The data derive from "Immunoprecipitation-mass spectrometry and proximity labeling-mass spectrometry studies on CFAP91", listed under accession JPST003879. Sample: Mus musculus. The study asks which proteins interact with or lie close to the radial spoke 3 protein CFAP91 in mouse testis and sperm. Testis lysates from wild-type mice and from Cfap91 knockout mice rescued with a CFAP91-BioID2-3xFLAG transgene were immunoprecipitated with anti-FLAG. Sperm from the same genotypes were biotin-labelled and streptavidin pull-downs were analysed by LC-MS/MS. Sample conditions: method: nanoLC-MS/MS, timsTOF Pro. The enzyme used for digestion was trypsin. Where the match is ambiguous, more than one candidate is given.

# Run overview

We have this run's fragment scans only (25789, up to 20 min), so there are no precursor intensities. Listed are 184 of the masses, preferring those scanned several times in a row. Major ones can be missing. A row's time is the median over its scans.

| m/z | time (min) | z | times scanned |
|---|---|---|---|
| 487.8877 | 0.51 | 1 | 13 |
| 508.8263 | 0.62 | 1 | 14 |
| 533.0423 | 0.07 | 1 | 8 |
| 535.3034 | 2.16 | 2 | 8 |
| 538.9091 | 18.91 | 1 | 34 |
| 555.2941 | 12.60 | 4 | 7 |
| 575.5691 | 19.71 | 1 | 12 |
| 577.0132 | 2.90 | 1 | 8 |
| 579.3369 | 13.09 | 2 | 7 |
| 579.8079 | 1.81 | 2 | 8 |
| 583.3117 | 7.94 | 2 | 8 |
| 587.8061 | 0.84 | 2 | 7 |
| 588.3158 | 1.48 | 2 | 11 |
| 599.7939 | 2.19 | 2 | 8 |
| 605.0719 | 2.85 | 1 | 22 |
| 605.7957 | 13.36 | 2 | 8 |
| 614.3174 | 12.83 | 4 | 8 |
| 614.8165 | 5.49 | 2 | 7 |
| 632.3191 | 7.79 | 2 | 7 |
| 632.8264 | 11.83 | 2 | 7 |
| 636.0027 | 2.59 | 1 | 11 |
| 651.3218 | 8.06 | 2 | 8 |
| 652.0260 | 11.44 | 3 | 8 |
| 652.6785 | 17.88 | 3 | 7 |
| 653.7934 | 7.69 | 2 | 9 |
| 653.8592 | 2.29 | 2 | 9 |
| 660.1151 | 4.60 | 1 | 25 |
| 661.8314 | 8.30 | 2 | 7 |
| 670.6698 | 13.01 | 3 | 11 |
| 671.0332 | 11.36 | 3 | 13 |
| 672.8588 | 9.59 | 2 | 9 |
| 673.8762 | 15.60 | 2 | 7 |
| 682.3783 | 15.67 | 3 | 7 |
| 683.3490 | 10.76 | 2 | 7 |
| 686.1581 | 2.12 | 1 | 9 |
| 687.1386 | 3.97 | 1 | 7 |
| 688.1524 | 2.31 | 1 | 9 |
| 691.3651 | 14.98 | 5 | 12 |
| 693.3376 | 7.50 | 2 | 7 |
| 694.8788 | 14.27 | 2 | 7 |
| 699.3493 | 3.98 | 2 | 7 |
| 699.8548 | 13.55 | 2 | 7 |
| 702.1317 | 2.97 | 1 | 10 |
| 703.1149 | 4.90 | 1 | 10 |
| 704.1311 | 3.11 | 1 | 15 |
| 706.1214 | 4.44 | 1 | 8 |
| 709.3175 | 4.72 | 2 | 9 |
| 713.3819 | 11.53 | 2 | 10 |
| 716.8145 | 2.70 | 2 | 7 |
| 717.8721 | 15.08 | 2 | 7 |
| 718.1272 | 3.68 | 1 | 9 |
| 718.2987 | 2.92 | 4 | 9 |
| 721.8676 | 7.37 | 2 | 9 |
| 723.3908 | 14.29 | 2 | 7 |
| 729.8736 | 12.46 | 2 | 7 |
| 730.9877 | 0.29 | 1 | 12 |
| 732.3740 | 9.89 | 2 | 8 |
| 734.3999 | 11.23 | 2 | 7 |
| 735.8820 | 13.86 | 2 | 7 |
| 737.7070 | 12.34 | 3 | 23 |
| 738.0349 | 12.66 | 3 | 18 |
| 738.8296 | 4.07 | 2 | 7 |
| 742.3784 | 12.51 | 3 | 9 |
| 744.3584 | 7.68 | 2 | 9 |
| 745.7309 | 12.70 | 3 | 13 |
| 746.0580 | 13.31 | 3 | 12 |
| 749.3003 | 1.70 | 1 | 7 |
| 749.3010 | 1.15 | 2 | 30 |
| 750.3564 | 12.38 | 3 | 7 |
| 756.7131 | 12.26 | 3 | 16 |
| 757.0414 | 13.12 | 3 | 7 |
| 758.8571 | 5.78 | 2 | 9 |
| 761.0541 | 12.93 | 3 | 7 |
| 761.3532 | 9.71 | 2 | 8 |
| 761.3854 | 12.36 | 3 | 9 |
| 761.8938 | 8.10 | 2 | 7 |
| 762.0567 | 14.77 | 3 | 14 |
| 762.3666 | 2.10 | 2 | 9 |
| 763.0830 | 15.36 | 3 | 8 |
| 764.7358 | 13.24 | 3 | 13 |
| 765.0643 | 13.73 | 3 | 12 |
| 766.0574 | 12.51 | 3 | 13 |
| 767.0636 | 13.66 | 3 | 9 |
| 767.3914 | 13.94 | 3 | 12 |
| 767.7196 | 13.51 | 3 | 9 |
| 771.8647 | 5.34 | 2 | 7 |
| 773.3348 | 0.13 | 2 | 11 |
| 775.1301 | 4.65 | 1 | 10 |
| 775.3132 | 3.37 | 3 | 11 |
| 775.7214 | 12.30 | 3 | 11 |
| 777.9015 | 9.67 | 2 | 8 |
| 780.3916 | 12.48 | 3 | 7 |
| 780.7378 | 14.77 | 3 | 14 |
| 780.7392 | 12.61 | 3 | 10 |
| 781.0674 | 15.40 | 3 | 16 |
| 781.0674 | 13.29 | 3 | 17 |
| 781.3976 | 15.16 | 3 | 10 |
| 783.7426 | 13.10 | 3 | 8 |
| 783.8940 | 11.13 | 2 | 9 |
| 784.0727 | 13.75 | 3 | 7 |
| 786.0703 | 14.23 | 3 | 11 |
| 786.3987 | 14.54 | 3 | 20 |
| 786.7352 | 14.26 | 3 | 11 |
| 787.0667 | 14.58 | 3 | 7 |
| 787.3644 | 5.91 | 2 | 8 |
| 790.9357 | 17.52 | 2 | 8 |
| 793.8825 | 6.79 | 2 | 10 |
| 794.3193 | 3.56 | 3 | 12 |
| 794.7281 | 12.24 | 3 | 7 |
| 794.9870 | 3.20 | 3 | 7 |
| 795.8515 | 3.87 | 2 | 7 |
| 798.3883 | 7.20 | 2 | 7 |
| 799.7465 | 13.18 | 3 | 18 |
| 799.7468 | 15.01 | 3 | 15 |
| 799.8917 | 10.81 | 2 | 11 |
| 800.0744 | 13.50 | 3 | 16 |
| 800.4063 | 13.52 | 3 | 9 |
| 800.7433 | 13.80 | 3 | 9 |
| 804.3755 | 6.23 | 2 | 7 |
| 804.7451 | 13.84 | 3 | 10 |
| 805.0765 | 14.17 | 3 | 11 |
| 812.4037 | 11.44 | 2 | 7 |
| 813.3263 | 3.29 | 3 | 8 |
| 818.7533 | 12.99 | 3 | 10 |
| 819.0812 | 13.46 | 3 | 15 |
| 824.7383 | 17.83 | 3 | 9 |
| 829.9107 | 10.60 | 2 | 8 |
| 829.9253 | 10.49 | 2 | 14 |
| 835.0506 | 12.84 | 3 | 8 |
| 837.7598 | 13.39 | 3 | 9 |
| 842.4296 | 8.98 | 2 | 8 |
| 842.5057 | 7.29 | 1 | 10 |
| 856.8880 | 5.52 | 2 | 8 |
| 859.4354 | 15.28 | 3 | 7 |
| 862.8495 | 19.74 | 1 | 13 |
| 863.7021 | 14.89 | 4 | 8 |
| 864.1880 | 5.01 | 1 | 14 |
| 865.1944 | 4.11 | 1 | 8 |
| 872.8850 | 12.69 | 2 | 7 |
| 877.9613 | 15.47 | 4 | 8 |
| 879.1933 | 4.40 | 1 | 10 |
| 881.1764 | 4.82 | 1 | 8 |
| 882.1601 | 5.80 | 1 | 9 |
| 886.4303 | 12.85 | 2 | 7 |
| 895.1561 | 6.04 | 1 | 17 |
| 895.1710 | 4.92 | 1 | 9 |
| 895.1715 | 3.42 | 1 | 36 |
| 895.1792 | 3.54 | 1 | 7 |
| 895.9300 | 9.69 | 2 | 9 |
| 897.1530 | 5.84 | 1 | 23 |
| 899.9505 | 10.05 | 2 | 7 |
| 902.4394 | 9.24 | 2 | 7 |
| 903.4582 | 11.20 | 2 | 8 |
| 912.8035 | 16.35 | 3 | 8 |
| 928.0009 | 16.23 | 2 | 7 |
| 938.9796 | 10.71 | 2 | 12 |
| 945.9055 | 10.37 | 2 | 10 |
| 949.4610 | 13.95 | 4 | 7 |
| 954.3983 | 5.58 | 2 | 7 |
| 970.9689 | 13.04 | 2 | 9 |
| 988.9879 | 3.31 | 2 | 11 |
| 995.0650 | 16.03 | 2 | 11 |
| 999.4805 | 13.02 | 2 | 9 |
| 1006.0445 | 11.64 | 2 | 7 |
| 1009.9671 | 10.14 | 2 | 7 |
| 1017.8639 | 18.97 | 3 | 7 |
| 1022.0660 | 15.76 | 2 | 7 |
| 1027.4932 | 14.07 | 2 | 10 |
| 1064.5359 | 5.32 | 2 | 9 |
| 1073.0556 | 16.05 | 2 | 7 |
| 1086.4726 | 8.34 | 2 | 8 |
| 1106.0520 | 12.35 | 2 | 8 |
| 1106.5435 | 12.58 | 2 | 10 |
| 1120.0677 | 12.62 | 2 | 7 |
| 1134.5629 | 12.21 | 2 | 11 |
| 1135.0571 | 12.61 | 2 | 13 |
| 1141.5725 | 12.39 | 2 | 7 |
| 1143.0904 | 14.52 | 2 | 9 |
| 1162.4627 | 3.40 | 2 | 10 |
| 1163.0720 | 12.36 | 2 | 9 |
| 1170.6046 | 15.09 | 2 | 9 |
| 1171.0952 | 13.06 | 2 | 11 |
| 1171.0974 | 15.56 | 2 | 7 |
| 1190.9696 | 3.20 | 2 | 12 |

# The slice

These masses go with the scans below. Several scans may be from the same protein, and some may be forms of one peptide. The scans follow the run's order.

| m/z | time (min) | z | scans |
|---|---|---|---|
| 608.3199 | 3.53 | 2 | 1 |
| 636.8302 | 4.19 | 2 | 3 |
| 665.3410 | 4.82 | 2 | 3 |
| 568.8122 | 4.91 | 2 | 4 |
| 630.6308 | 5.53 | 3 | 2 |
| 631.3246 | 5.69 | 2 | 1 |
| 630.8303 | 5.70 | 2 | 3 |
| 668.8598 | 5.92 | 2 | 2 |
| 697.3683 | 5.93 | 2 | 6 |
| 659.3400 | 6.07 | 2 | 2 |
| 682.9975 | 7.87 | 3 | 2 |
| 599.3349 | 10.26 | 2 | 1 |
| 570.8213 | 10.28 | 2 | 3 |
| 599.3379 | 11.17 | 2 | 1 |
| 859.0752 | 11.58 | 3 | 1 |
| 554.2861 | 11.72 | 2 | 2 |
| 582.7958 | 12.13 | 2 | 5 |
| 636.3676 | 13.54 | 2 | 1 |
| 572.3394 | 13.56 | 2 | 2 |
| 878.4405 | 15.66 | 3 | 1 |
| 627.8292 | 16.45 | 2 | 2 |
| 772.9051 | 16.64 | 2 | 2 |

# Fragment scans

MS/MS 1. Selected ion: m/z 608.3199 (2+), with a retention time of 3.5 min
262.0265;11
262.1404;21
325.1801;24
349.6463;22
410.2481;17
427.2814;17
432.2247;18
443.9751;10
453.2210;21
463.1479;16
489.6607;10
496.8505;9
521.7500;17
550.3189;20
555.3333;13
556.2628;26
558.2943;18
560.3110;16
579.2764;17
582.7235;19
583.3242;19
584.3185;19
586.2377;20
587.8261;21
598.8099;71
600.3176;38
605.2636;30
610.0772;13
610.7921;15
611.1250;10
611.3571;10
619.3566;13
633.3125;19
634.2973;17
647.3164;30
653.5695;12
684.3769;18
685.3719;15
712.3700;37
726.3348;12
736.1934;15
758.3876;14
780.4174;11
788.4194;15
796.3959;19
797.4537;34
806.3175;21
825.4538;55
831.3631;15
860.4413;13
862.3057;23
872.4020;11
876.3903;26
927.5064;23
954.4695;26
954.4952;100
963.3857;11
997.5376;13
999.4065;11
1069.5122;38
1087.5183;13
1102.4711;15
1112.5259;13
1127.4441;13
Candidates:
* (cam)-RLQQELEDK [0.40]
Identified fragments: 954.4952 = b7 | 825.4538 = b6 | 1069.5122 = b8 | 712.3700 = b5 | 797.4537 = a6 | 262.1404 = y2 | 583.3242 = b4 | 633.3125 = y5 | 684.3769 = a5 | 427.2814 = a3 | 555.3333 = a4 | 872.4020 = y7-NH3

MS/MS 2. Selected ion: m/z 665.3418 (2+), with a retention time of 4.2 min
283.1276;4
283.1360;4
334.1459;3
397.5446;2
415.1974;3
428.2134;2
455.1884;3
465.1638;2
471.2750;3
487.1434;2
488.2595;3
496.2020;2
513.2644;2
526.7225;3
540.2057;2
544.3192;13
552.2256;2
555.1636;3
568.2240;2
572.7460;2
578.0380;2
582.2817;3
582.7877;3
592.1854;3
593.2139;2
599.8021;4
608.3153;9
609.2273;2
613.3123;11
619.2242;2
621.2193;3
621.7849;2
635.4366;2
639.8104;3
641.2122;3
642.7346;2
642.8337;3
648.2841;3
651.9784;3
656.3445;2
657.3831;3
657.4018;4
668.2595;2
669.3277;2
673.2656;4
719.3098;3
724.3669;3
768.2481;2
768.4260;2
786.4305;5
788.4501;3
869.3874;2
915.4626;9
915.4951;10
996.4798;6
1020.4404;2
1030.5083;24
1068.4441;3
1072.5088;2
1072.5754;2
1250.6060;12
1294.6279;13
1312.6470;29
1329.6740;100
Candidates:
* NK(cam)DEEIQQLR [0.60]
* (cam)-NKDEEIQQLR [0.15]
Localization is not certain.
Identified fragments (first sequence): 1329.6740 = p | 1030.5083 = y8 | 544.3192 = y4 | 915.4951 = y7 | 608.3153 = y9²⁺ | 283.1360 = b2-NH3 | 599.8021 = y9-NH3²⁺ | 657.4018 = y5 | 673.2656 = b5 | 415.1974 = b3 | 656.3445 = p-H2O²⁺ | 768.4260 = y6-H2O

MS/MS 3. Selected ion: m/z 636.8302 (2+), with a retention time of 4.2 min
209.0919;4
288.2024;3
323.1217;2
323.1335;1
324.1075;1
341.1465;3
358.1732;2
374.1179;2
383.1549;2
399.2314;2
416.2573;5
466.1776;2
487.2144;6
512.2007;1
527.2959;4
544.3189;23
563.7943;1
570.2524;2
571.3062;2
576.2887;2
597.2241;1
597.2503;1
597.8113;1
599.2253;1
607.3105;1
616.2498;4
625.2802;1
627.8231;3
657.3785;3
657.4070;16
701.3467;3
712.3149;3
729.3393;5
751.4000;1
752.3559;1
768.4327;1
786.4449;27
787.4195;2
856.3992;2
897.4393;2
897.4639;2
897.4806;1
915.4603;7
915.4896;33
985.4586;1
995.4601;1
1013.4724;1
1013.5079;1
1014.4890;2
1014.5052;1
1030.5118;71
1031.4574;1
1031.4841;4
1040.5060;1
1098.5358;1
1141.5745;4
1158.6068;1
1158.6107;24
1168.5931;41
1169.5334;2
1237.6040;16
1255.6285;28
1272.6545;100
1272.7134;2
Candidates:
* NKDEEIQQLR [0.99]
Identified fragments: 1272.6545 = p | 1030.5118 = y8 | 915.4896 = y7 | 786.4449 = y6 | 1158.6107 = y9 | 544.3189 = y4 | 657.4070 = y5 | 487.2144 = b4 | 416.2573 = y3 | 729.3393 = b6 | 616.2498 = b5 | 527.2959 = y4-NH3 | 1141.5745 = y9-NH3 | 288.2024 = y2 | 701.3467 = a6 | 627.8231 = p-H2O²⁺ | 712.3149 = b6-NH3 | 341.1465 = b3-NH3 | 358.1732 = b3 | 399.2314 = y3-NH3 | 374.1179 = int(DEE) | 897.4806 = y7-H2O | 1098.5358 = b9 | 599.2253 = b5-NH3 | 985.4586 = b8 | 768.4327 = y6-H2O

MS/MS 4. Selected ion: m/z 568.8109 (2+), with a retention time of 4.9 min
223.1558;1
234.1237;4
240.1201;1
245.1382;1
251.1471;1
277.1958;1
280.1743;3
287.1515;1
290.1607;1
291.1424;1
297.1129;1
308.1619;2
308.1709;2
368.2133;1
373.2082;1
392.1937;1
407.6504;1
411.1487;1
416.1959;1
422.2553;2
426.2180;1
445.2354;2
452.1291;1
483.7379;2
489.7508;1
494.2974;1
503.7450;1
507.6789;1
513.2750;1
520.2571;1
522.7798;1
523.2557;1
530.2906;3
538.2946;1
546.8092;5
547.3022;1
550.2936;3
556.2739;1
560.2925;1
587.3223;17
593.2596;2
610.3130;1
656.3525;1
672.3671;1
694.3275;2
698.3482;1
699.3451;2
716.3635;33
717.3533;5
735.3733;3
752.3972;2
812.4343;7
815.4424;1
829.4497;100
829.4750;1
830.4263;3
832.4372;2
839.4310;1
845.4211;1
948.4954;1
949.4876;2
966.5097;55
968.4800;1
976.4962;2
Candidates:
* (cam)-LHLEGQQVR [0.85]
Identified fragments: 829.4497 = y7 | 966.5097 = y8 | 716.3635 = y6 | 587.3223 = y5 | 812.4343 = y7-NH3 | 717.3533 = b6-H2O | 280.1743 = a2 | 550.2936 = b4 | 735.3733 = b6 | 949.4876 = y8-NH3 | 308.1709 = b2 | 699.3451 = y6-NH3 | 223.1558 = int(HL-CO) | 560.2925 = p-NH3²⁺ | 698.3482 = y6-H2O | 251.1471 = int(HL) | 513.2750 = y4-NH3 | 948.4954 = y8-H2O | 290.1607 = b2-H2O | 845.4211 = b7-H2O

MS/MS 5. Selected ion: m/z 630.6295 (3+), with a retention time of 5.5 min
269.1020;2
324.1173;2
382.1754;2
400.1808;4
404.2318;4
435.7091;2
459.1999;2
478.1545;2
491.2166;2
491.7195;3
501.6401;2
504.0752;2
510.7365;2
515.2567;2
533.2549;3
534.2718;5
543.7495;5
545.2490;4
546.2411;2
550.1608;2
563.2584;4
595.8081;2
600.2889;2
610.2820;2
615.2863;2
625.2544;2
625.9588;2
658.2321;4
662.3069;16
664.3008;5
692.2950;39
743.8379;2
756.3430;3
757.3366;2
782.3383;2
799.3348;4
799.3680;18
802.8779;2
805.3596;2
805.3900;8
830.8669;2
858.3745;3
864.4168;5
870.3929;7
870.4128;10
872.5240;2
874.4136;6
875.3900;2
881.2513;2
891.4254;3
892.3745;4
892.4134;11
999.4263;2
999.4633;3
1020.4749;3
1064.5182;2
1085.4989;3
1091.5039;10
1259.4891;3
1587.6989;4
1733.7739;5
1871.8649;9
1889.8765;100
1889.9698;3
Candidates:
* (cam)-RFDSELSQAHEETQR [0.65]
* RFD(cam)SELSQAHEETQR [0.05]
Localization is not certain.
Identified fragments (first sequence): 1889.8765 = p | 692.2950 = b5 | 799.3680 = y6 | 662.3069 = y5 | 892.4134 = b7 | 1091.5039 = b9 | 870.4128 = y7 | 805.3900 = b6 | 874.4136 = b7-H2O | 664.3008 = a5 | 864.4168 = a7 | 1587.6989 = b13 | 400.1808 = y6²⁺ | 404.2318 = y3 | 545.2490 = b4-H2O | 563.2584 = b4 | 858.3745 = b14²⁺ | 1020.4749 = b8 | 1085.4989 = y9 | 756.3430 = y13-H2O²⁺ | 875.3900 = b7-NH3 | 491.2166 = y8-NH3²⁺ | 743.8379 = b12²⁺ | 515.2567 = y4-H2O | 782.3383 = y6-NH3 | 510.7365 = b8²⁺ | 546.2411 = b4-NH3 | 459.1999 = b3-NH3 | 435.7091 = y7²⁺

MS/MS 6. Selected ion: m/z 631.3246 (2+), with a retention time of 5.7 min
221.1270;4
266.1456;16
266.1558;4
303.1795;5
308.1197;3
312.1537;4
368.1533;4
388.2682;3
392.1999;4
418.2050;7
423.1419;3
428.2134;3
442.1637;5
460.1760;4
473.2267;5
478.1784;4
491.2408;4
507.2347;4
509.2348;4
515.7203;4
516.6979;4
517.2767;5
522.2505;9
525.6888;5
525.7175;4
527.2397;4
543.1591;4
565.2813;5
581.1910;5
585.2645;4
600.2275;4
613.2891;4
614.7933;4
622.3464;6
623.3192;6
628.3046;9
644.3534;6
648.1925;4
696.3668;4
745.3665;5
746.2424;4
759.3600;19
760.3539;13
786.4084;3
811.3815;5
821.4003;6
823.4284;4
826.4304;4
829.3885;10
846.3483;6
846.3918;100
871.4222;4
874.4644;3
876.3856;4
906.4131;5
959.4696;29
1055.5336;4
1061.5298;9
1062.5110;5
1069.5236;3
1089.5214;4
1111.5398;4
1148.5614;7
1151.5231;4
Candidates:
* LSTLSDQVN(deam)QR [0.98]
Identified fragments: 959.4696 = b9 | 760.3539 = y6 | 829.3885 = y7-H2O | 628.3046 = y5-NH3 | 1061.5298 = y9 | 1148.5614 = y10 | 418.2050 = y3 | 517.2767 = y4 | 745.3665 = b7 | 303.1795 = y2 | 826.4304 = b8-H2O | 1069.5236 = b10-H2O

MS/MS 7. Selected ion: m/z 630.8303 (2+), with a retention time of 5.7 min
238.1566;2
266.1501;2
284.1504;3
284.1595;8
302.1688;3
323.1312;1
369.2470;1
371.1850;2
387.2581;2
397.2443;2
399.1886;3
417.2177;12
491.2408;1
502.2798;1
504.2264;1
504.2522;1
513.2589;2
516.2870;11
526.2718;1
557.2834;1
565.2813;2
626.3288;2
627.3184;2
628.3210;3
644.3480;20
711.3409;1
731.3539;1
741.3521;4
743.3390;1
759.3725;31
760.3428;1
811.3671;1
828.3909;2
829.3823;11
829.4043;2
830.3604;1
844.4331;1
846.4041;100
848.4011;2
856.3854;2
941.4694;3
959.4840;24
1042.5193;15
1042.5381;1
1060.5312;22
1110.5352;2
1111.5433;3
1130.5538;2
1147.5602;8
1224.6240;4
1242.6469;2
Compared with scan 6, this peptide measures about 0.99 Da lighter. Moved by the same mass: that scan's y3 to 417.2177, y4 to 516.2870, y6 to 759.3725, y9 to 1060.5312, y10 to 1147.5602.
Candidates:
* LSTLSDQVNQR [0.99]
Identified fragments: 846.4041 = y7 | 759.3725 = y6 | 959.4840 = y8 | 1060.5312 = y9 | 644.3480 = y5 | 1042.5193 = y9-H2O | 417.2177 = y3 | 829.3823 = y7-NH3 | 516.2870 = y4 | 284.1595 = b3-H2O | 1147.5602 = y10 | 741.3521 = y6-H2O | 302.1688 = b3 | 397.2443 = b4-H2O | 371.1850 = y6-H2O²⁺ | 627.3184 = y5-NH3 | 1130.5538 = y10-NH3 | 828.3909 = y7-H2O | 565.2813 = y10-H2O²⁺ | 502.2798 = b5 | 844.4331 = b8

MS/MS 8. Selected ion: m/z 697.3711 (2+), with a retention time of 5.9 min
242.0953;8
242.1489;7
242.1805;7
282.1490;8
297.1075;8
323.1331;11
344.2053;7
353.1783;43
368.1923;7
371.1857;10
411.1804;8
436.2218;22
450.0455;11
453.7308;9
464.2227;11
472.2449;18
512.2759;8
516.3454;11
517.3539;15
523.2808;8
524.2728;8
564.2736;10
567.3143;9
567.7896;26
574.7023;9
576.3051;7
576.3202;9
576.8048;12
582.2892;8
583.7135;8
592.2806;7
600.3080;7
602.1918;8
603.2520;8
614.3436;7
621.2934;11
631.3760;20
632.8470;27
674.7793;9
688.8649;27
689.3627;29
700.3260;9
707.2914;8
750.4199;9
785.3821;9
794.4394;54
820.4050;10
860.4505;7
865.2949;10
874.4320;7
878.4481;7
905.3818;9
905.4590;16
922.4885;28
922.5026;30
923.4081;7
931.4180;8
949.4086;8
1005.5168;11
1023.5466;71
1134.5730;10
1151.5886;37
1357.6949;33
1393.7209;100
Candidates:
* ELQTQYDALK(cam)K [0.65]
* ELQTQYDALKK(cam) [0.05]
Localization is not certain.
Identified fragments (first sequence): 1393.7209 = p | 1023.5466 = y8 | 794.4394 = y6 | 353.1783 = b3-H2O | 1151.5886 = y9 | 922.5026 = y7 | 689.3627 = p-NH3²⁺ isotope | 632.8470 = y10²⁺ | 688.8649 = p-NH3²⁺ | 567.7896 = y9-NH3²⁺ | 631.3760 = y5 | 472.2449 = b4 | 905.4590 = y7-NH3 | 516.3454 = y4 | 1005.5168 = y8-H2O | 371.1857 = b3 | 1134.5730 = y9-NH3 | 582.2892 = b5-H2O | 949.4086 = b8 | 512.2759 = y8²⁺ | 931.4180 = b8-H2O | 576.3051 = y9²⁺ | 600.3080 = b5 | 242.1489 = int(LQ) | 614.3436 = y5-NH3

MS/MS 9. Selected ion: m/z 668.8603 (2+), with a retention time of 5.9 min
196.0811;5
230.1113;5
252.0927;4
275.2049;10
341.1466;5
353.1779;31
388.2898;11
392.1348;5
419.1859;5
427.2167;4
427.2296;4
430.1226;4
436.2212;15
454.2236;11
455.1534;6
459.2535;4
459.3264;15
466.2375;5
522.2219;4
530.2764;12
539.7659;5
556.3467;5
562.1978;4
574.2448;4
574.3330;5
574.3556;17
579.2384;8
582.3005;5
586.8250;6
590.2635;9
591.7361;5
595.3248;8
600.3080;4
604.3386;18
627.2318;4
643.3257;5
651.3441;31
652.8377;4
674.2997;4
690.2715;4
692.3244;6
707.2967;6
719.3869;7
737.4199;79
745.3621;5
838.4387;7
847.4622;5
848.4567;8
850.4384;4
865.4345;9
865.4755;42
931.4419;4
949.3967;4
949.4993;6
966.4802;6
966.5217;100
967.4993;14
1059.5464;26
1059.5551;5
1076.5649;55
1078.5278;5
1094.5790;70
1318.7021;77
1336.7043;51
Candidates:
* ELQTQYDALKK [0.99]
Identified fragments: 966.5217 = y8 | 737.4199 = y6 | 1094.5790 = y9 | 1076.5649 = y9-H2O | 1336.7043 = p | 865.4755 = y7 | 353.1779 = b3-H2O | 604.3386 = y10²⁺ | 574.3556 = y5 | 459.3264 = y4 | 454.2236 = b4-H2O | 388.2898 = y3 | 275.2049 = y2 | 595.3248 = y10-H2O²⁺ | 848.4567 = y7-NH3 | 949.4993 = y8-NH3 | 847.4622 = y7-H2O | 556.3467 = y5-H2O | 230.1113 = int(QT)

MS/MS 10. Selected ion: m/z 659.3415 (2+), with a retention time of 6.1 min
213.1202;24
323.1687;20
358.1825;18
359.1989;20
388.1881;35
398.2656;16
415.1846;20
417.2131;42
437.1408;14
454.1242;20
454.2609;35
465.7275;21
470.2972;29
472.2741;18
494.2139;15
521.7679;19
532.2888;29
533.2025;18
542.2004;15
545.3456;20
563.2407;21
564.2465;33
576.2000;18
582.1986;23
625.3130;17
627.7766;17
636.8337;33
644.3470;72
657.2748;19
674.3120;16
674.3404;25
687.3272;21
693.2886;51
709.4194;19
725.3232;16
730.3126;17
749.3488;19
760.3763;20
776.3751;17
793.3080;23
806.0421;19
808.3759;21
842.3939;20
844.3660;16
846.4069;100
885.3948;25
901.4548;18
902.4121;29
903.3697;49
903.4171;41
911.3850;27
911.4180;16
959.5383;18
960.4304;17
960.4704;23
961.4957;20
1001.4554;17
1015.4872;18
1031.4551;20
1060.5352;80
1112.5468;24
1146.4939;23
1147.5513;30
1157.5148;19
Against scan 7, this peptide measures about 57.02 Da heavier. Shared peaks include that scan's y3, y5, y7, y9 and y10. Moved by the same mass: that scan's b3 to 359.1989, b8 to 901.4548.
Candidates:
* (cam)-LSTLSDQVNQR [0.85]
Identified fragments: 846.4069 = y7 | 1060.5352 = y9 | 644.3470 = y5 | 417.2131 = y3 | 454.2609 = b4-H2O | 1147.5513 = y10 | 674.3404 = b6 | 359.1989 = b3 | 521.7679 = y9-H2O²⁺ | 472.2741 = b4 | 1015.4872 = b9 | 901.4548 = b8

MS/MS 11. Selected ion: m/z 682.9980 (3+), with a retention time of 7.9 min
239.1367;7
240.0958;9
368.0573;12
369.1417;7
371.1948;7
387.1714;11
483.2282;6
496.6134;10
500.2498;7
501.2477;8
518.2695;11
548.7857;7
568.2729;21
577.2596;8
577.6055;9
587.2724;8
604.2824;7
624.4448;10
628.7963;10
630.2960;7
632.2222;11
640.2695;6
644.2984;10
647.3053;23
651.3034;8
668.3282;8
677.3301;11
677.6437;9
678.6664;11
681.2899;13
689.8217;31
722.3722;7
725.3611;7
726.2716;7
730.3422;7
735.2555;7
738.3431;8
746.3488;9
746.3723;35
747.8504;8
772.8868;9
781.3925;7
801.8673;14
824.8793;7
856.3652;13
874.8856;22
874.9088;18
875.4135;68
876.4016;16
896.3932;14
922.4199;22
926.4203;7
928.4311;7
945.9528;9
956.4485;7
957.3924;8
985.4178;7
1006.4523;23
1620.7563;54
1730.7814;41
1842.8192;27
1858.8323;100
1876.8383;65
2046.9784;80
Candidates:
* (cam)-LQQELEDKMEVEQQSR [0.85]
Identified fragments: 1858.8323 = y15-H2O | 875.4135 = y7 | 1876.8383 = y15 | 1620.7563 = y13 | 1730.7814 = y14-H2O | 746.3723 = y6 | 689.8217 = y11²⁺ | 1006.4523 = y8 | 647.3053 = y5 | 874.9088 = y14²⁺ | 896.3932 = b7-NH3 | 801.8673 = y13-H2O²⁺ | 681.2899 = y11-NH3²⁺ | 518.2695 = y4 | 677.3301 = p-NH3³⁺ | 746.3488 = y12²⁺ | 651.3034 = b10²⁺ | 501.2477 = y4-NH3 | 630.2960 = y5-NH3 | 928.4311 = b15-NH3²⁺ | 500.2498 = y4-H2O

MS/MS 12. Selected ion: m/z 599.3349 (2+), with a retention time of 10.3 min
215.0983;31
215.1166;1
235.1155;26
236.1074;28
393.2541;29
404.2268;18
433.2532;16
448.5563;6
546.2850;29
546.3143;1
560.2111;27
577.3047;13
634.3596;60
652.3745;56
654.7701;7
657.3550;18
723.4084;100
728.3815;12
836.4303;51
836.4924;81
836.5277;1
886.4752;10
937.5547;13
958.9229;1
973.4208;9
Candidates:
* FDVLAPH(cam)LTK [0.35]
Identified fragments: 723.4084 = y6 | 836.4924 = y7 | 634.3596 = y5-H2O | 652.3745 = y5 | 546.2850 = b5

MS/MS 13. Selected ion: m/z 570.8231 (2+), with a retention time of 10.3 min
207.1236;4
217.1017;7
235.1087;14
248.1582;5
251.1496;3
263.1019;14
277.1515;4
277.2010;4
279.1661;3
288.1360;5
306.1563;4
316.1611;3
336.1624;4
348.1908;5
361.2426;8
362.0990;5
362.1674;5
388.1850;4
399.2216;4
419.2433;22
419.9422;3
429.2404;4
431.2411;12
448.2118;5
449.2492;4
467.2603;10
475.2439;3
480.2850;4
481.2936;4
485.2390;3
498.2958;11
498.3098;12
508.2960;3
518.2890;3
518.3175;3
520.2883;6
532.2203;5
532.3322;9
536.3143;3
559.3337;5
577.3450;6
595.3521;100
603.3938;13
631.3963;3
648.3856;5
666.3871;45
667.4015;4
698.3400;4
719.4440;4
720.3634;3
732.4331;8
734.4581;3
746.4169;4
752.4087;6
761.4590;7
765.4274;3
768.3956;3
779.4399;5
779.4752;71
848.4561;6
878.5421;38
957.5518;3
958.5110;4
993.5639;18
Candidates:
* FDVLAPHLTK [0.99]
Identified fragments: 595.3521 = y5 | 779.4752 = y7 | 666.3871 = y6 | 878.5421 = y8 | 993.5639 = y9 | 263.1019 = b2 | 235.1087 = a2 | 498.3098 = y4 | 361.2426 = y3 | 761.4590 = y7-H2O | 577.3450 = y5-H2O | 362.1674 = b3 | 648.3856 = y6-H2O | 248.1582 = y2 | 449.2492 = int(PHLT) | 480.2850 = y4-H2O | 306.1563 = int(APH) | 399.2216 = int(DVLA) | 251.1496 = int(HL) | 475.2439 = b4

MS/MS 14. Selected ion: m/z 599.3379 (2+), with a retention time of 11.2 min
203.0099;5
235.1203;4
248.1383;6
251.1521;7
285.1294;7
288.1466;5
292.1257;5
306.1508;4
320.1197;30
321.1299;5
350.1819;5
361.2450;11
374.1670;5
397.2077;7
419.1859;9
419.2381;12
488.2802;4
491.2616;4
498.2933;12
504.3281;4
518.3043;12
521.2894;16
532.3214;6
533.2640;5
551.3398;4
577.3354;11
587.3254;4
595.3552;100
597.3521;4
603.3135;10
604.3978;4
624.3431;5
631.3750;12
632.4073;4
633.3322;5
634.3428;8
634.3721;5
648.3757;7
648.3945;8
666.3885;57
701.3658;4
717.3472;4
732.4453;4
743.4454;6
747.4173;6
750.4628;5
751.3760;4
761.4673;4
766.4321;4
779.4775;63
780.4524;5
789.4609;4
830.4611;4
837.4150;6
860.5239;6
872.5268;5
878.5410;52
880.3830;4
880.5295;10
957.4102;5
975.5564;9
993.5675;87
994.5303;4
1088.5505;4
Compared with scan 13, this peptide measures about 57.03 Da heavier. Recurring here: scan 13's y3, y5, y6, y7, y8 and y9. Moved by the same mass: that scan's b3 to 419.1859.
Candidates:
* (cam)-FDVLAPHLTK [0.85]
Identified fragments: 595.3552 = y5 | 993.5675 = y9 | 779.4775 = y7 | 666.3885 = y6 | 878.5410 = y8 | 320.1197 = b2 | 498.2933 = y4 | 419.2381 = int(LAPH) | 577.3354 = y5-H2O | 361.2450 = y3 | 603.3135 = b5 | 975.5564 = y9-H2O | 419.1859 = b3 | 648.3757 = y6-H2O | 860.5239 = y8-H2O | 837.4150 = b7 | 292.1257 = a2 | 761.4673 = y7-H2O | 488.2802 = y9-H2O²⁺

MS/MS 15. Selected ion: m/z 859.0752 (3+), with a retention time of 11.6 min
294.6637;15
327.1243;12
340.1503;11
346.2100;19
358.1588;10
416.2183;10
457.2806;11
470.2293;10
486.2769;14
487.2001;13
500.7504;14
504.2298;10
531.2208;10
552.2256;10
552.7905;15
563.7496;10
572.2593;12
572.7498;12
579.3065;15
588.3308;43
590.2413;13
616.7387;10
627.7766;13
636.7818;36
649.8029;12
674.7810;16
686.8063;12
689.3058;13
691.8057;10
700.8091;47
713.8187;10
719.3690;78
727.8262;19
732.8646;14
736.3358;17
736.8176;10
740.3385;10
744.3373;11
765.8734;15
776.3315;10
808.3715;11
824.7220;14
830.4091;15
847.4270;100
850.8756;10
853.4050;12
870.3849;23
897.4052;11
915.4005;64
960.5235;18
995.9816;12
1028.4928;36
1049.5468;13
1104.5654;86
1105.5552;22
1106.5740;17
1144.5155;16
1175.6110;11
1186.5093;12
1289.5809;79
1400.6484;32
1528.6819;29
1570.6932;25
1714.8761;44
Candidates:
* (cam)-VKDQEEELDEQAGSIQMLEQAK [0.25]
* VKD(cam)QEEELDEQAGSIQMLEQAK [0.10]
* VKDQEEE(cam)LDEQAGSIQMLEQAK [0.10]
* VKDQEE(cam)ELDEQAGSIQMLEQAK [0.10]
Localization is not certain.
Identified fragments (first sequence): 847.4270 = y7 | 1104.5654 = y10 | 719.3690 = y6 | 915.4005 = b7 | 700.8091 = b11²⁺ | 588.3308 = y5 | 636.7818 = b10²⁺ | 1028.4928 = b8 | 1528.6819 = b13 | 346.2100 = y3 | 727.8262 = b12-NH3²⁺ | 960.5235 = y8 | 736.3358 = b12²⁺ | 579.3065 = y11-H2O²⁺ | 765.8734 = y14-NH3²⁺ | 552.7905 = y10²⁺ | 830.4091 = y7-NH3 | 486.2769 = int(IQML) | 487.2001 = int(EELD) | 627.7766 = b10-H2O²⁺ | 572.2593 = b9²⁺ | 853.4050 = p-NH3³⁺ | 1175.6110 = y11 | 340.1503 = int(ELD-H2O) | 808.3715 = b14²⁺ | 897.4052 = b7-H2O | 358.1588 = int(ELD) | 563.7496 = b9-NH3²⁺ | 691.8057 = b11-H2O²⁺

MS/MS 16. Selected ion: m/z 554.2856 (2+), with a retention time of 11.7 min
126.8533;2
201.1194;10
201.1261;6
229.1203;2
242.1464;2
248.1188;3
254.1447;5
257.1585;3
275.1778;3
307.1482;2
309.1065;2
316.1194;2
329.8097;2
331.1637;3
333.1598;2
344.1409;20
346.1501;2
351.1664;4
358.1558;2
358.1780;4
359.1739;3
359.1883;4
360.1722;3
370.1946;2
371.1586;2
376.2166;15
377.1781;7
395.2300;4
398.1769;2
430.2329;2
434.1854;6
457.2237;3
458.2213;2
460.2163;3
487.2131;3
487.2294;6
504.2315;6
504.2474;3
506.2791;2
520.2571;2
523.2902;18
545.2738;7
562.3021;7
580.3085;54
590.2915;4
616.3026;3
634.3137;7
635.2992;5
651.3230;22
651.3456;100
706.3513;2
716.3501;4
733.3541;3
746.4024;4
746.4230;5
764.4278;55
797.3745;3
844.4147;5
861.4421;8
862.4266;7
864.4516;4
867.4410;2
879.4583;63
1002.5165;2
Candidates:
* DLDIAGFTQK [0.99]
Identified fragments: 651.3456 = y6 | 879.4583 = y8 | 764.4278 = y7 | 580.3085 = y5 | 344.1409 = b3 | 523.2902 = y4 | 376.2166 = y3 | 861.4421 = y8-H2O | 562.3021 = y5-H2O | 545.2738 = p-H2O²⁺ | 634.3137 = y6-NH3 | 862.4266 = y8-NH3 | 201.1261 = a2 | 746.4230 = y7-H2O | 359.1883 = y3-NH3 | 457.2237 = b4 | 257.1585 = y2-H2O | 229.1203 = b2

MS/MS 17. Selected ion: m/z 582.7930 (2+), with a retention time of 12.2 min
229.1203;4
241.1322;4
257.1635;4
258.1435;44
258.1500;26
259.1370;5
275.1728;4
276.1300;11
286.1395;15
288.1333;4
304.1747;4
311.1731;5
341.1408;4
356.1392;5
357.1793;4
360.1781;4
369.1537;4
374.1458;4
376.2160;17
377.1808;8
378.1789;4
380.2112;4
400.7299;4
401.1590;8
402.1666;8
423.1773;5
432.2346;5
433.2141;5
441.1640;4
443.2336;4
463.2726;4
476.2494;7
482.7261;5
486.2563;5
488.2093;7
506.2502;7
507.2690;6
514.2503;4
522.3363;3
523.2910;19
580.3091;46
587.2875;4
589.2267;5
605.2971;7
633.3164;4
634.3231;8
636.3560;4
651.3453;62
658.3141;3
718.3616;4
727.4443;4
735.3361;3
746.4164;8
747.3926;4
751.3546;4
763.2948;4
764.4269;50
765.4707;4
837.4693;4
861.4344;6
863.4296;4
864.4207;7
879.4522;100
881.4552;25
Relative to scan 16, the neutral mass is about 57.01 Da heavier. Recurring here: that scan's y3, y4, y5, y6, y7 and y8. Shifted by that mass: that scan's b2 to 286.1395, b3 to 401.1590, b4 to 514.2503.
Candidates:
* (cam)-DLDIAGFTQK [0.65]
* D(cam)LDIAGFTQK [0.05]
Localization is not certain.
Identified fragments (first sequence): 879.4522 = y8 | 651.3453 = y6 | 764.4269 = y7 | 580.3091 = y5 | 258.1435 = a2 | 523.2910 = y4 | 376.2160 = y3 | 286.1395 = b2 | 746.4164 = y7-H2O | 377.1808 = int(FTQ) | 634.3231 = y6-NH3 | 401.1590 = b3 | 861.4344 = y8-H2O | 486.2563 = a4 | 747.3926 = y7-NH3 | 229.1203 = int(LD) | 357.1793 = int(DIAG) | 514.2503 = b4 | 275.1728 = y2

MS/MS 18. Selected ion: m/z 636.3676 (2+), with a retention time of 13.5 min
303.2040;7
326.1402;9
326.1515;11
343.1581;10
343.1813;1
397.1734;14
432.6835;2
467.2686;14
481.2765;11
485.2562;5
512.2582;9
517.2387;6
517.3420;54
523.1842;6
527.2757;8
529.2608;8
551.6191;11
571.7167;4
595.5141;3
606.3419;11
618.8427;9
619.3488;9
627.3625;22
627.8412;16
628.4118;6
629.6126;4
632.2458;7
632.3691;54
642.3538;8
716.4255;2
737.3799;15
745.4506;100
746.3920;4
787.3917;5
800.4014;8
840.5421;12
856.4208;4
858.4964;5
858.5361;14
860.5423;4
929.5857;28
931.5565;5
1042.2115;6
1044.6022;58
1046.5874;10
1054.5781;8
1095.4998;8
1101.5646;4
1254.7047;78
Candidates:
* QVDALIDTIKR [0.99]
Identified fragments: 745.4506 = y6 | 1044.6022 = y9 | 632.3691 = y5 | 517.3420 = y4 | 929.5857 = y8 | 627.3625 = p-H2O²⁺ | 737.3799 = b7-H2O | 858.5361 = y7 | 397.1734 = b4-NH3 | 343.1581 = b3 | 527.2757 = b5

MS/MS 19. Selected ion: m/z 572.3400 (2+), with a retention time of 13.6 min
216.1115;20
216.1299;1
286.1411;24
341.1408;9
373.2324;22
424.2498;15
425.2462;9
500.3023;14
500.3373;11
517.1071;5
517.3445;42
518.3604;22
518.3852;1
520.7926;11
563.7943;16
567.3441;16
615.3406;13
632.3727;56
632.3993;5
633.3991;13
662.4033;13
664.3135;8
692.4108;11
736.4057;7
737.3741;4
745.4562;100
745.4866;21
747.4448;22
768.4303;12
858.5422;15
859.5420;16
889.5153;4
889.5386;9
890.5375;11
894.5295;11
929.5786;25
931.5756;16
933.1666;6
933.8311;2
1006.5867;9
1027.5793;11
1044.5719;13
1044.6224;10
Compared with scan 18, this peptide measures about 128.06 Da lighter. Recurring here: scan 18's y4, y5, y6, y7 and y8.
Candidates:
* VDALIDTIKR [0.99]
Identified fragments: 745.4562 = y6 | 632.3727 = y5 | 517.3445 = y4 | 929.5786 = y8 | 286.1411 = b3 | 373.2324 = y6²⁺ | 859.5420 = y7 isotope | 858.5422 = y7 | 615.3406 = y5-NH3 | 1027.5793 = y9-NH3

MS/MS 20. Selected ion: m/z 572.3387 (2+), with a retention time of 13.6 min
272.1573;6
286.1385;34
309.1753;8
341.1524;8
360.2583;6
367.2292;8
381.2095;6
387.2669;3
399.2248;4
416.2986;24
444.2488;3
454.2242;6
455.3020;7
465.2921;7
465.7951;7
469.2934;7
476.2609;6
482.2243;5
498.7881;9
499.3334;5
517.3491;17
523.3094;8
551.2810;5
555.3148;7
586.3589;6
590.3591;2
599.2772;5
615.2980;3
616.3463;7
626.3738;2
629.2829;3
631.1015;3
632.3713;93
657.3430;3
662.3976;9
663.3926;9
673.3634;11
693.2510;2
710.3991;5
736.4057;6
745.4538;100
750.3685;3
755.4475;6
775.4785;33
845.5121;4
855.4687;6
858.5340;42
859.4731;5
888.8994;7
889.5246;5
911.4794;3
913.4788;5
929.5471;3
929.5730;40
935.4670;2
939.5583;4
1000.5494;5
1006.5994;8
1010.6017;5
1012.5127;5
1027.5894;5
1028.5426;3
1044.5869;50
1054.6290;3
The same precursor as scan 19 and at about the same time. Shared peaks include that scan's b3, y4, y5, y6, y7 and y8.
Candidates:
* VDALIDTIKR [0.99]
Identified fragments: 745.4538 = y6 | 632.3713 = y5 | 1044.5869 = y9 | 858.5340 = y7 | 929.5730 = y8 | 286.1385 = b3 | 416.2986 = y3 | 517.3491 = y4 | 465.7951 = y8²⁺ isotope | 465.2921 = y8²⁺ | 381.2095 = b4-H2O | 499.3334 = y4-H2O | 1027.5894 = y9-NH3 | 399.2248 = b4

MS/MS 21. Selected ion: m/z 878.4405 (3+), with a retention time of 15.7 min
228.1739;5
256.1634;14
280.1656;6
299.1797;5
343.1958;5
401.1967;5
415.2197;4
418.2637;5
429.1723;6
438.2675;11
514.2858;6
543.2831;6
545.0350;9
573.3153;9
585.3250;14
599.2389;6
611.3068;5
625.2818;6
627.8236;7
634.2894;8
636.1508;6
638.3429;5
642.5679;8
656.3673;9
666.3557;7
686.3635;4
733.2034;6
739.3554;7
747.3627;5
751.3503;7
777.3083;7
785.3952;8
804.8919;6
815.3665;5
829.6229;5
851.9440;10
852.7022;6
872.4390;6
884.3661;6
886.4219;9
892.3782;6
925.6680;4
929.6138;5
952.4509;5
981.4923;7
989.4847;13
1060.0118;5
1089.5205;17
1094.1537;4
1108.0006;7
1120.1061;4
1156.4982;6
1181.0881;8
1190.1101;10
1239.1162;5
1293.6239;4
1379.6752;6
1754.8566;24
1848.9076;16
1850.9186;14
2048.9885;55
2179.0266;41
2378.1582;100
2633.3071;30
Candidates:
* (cam)-VVSLEAELQDISSQESKDEASLAK [0.40]
Identified fragments: 2378.1582 = y22 | 2048.9885 = y19 | 2633.3071 = p | 1754.8566 = b16-H2O | 1089.5205 = y20²⁺ | 1848.9076 = y17 | 585.3250 = b5 | 256.1634 = b2 | 989.4847 = y18²⁺ | 438.2675 = b4-H2O | 656.3673 = b6 | 785.3952 = b7 | 1181.0881 = y22-NH3²⁺ | 872.4390 = p-H2O³⁺ | 1379.6752 = y13 | 1239.1162 = y23²⁺ | 228.1739 = a2 | 638.3429 = b6-H2O | 418.2637 = y4 | 343.1958 = b3

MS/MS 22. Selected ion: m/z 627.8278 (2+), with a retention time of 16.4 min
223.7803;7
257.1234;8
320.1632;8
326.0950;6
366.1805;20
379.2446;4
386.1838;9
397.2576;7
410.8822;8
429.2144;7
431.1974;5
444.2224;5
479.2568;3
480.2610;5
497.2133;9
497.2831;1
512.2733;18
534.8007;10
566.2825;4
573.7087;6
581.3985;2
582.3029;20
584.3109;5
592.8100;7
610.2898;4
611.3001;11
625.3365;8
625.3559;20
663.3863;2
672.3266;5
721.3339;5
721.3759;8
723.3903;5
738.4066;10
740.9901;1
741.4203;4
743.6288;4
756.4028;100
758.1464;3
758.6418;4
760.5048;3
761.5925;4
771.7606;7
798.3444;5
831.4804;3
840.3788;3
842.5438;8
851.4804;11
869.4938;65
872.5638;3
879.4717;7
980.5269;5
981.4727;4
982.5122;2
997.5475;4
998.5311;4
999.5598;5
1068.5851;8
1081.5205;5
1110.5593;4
Candidates:
* ADAQIMLDHLK [0.99]
Identified fragments: 756.4028 = y6 | 869.4938 = y7 | 625.3559 = y5 | 512.2733 = y4 | 851.4804 = y7-H2O | 534.8007 = y9²⁺ | 738.4066 = y6-H2O | 497.2133 = int(MLDH) | 1068.5851 = y9 | 397.2576 = y3 | 980.5269 = y8-NH3 | 997.5475 = y8 | 379.2446 = y3-H2O | 840.3788 = b8-H2O | 479.2568 = int(LDHL)

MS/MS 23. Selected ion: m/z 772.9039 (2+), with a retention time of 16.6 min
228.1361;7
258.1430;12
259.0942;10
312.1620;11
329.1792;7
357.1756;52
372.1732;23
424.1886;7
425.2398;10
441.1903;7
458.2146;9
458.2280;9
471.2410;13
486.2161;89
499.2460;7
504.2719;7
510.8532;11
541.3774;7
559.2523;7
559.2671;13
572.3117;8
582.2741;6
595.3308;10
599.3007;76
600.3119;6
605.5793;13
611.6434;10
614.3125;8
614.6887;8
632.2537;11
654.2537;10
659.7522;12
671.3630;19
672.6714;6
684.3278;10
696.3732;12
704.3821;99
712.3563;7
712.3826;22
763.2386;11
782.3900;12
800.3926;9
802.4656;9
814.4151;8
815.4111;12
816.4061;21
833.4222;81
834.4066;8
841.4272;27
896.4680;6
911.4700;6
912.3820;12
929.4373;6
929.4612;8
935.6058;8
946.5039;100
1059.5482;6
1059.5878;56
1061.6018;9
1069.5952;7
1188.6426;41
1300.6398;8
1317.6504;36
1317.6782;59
Candidates:
* (cam)-AVEELLESLDLEK [0.70]
Identified fragments: 946.5039 = y8 | 704.3821 = y6 | 486.2161 = b4 | 833.4222 = y7 | 599.3007 = b5 | 1317.6782 = y11 | 1059.5878 = y9 | 357.1756 = b3 | 1188.6426 = y10 | 841.4272 = b7 | 372.1732 = int(EEL) | 712.3826 = b6 | 816.4061 = y7-NH3 | 471.2410 = int(VEEL) | 258.1430 = y2-H2O | 815.4111 = y7-H2O | 1300.6398 = y11-NH3 | 228.1361 = b2 | 504.2719 = y4 | 329.1792 = a3

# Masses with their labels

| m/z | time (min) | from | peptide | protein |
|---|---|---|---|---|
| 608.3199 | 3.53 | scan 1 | (cam)-RLQQELEDK (only a guess) | Myo18a, if the peptide is right |
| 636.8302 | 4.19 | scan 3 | NKDEEIQQLR | Myo18a |
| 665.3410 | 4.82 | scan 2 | NK(cam)DEEIQQLR (uncertain) | Myo18a, if the peptide is right |
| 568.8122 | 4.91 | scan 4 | (cam)-LHLEGQQVR | Myo18a |
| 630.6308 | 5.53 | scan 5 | (cam)-RFDSELSQAHEETQR (uncertain) | Myo18a, if the peptide is right |
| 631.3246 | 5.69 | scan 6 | LSTLSDQVN(deam)QR | Myo18a |
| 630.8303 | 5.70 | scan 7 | LSTLSDQVNQR | Myo18a |
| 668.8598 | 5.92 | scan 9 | ELQTQYDALKK | Myo18a |
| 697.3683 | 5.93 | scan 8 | ELQTQYDALK(cam)K (uncertain) | Myo18a, if the peptide is right |
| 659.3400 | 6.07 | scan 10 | (cam)-LSTLSDQVNQR | Myo18a |
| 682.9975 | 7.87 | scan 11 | (cam)-LQQELEDKMEVEQQSR | Myo18a |
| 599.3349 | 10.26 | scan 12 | FDVLAPH(cam)LTK (only a guess) | Myo18a, if the peptide is right |
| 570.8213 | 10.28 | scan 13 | FDVLAPHLTK | Myo18a |
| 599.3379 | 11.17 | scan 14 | (cam)-FDVLAPHLTK | Myo18a |
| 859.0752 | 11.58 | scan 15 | (cam)-VKDQEEELDEQAGSIQMLEQAK (only a guess) | Myo18a, if the peptide is right |
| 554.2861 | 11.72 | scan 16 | DLDIAGFTQK | Myo18a |
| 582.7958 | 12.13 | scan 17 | (cam)-DLDIAGFTQK (uncertain) | Myo18a, if the peptide is right |
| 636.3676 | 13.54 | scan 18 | QVDALIDTIKR | Myo18a |
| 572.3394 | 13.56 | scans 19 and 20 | VDALIDTIKR | Myo18a |
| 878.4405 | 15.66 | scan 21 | (cam)-VVSLEAELQDISSQESKDEASLAK (only a guess) | Myo18a, if the peptide is right |
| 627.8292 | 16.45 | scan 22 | ADAQIMLDHLK | Myo18a |
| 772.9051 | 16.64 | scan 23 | (cam)-AVEELLESLDLEK (uncertain) | Myo18a, if the peptide is right |

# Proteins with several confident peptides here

- Scans 3, 4, 6, 7, 9, 10, 11, 13, 14, 16, 18, 19, 20 and 22: 10 peptides of Unconventional myosin-XVIIIa (Myo18a, Q9JMH9). These scans cover residues 1024-1034, 1121-1130, 1254-1263, 1324-1334, 1385-1400, 1440-1448, 1502-1511, 1632-1642 and 1662-1672 of its 2050 residues. Scans 1, 2, 5, 8, 12, 15, 17, 21 and 23 may belong here too.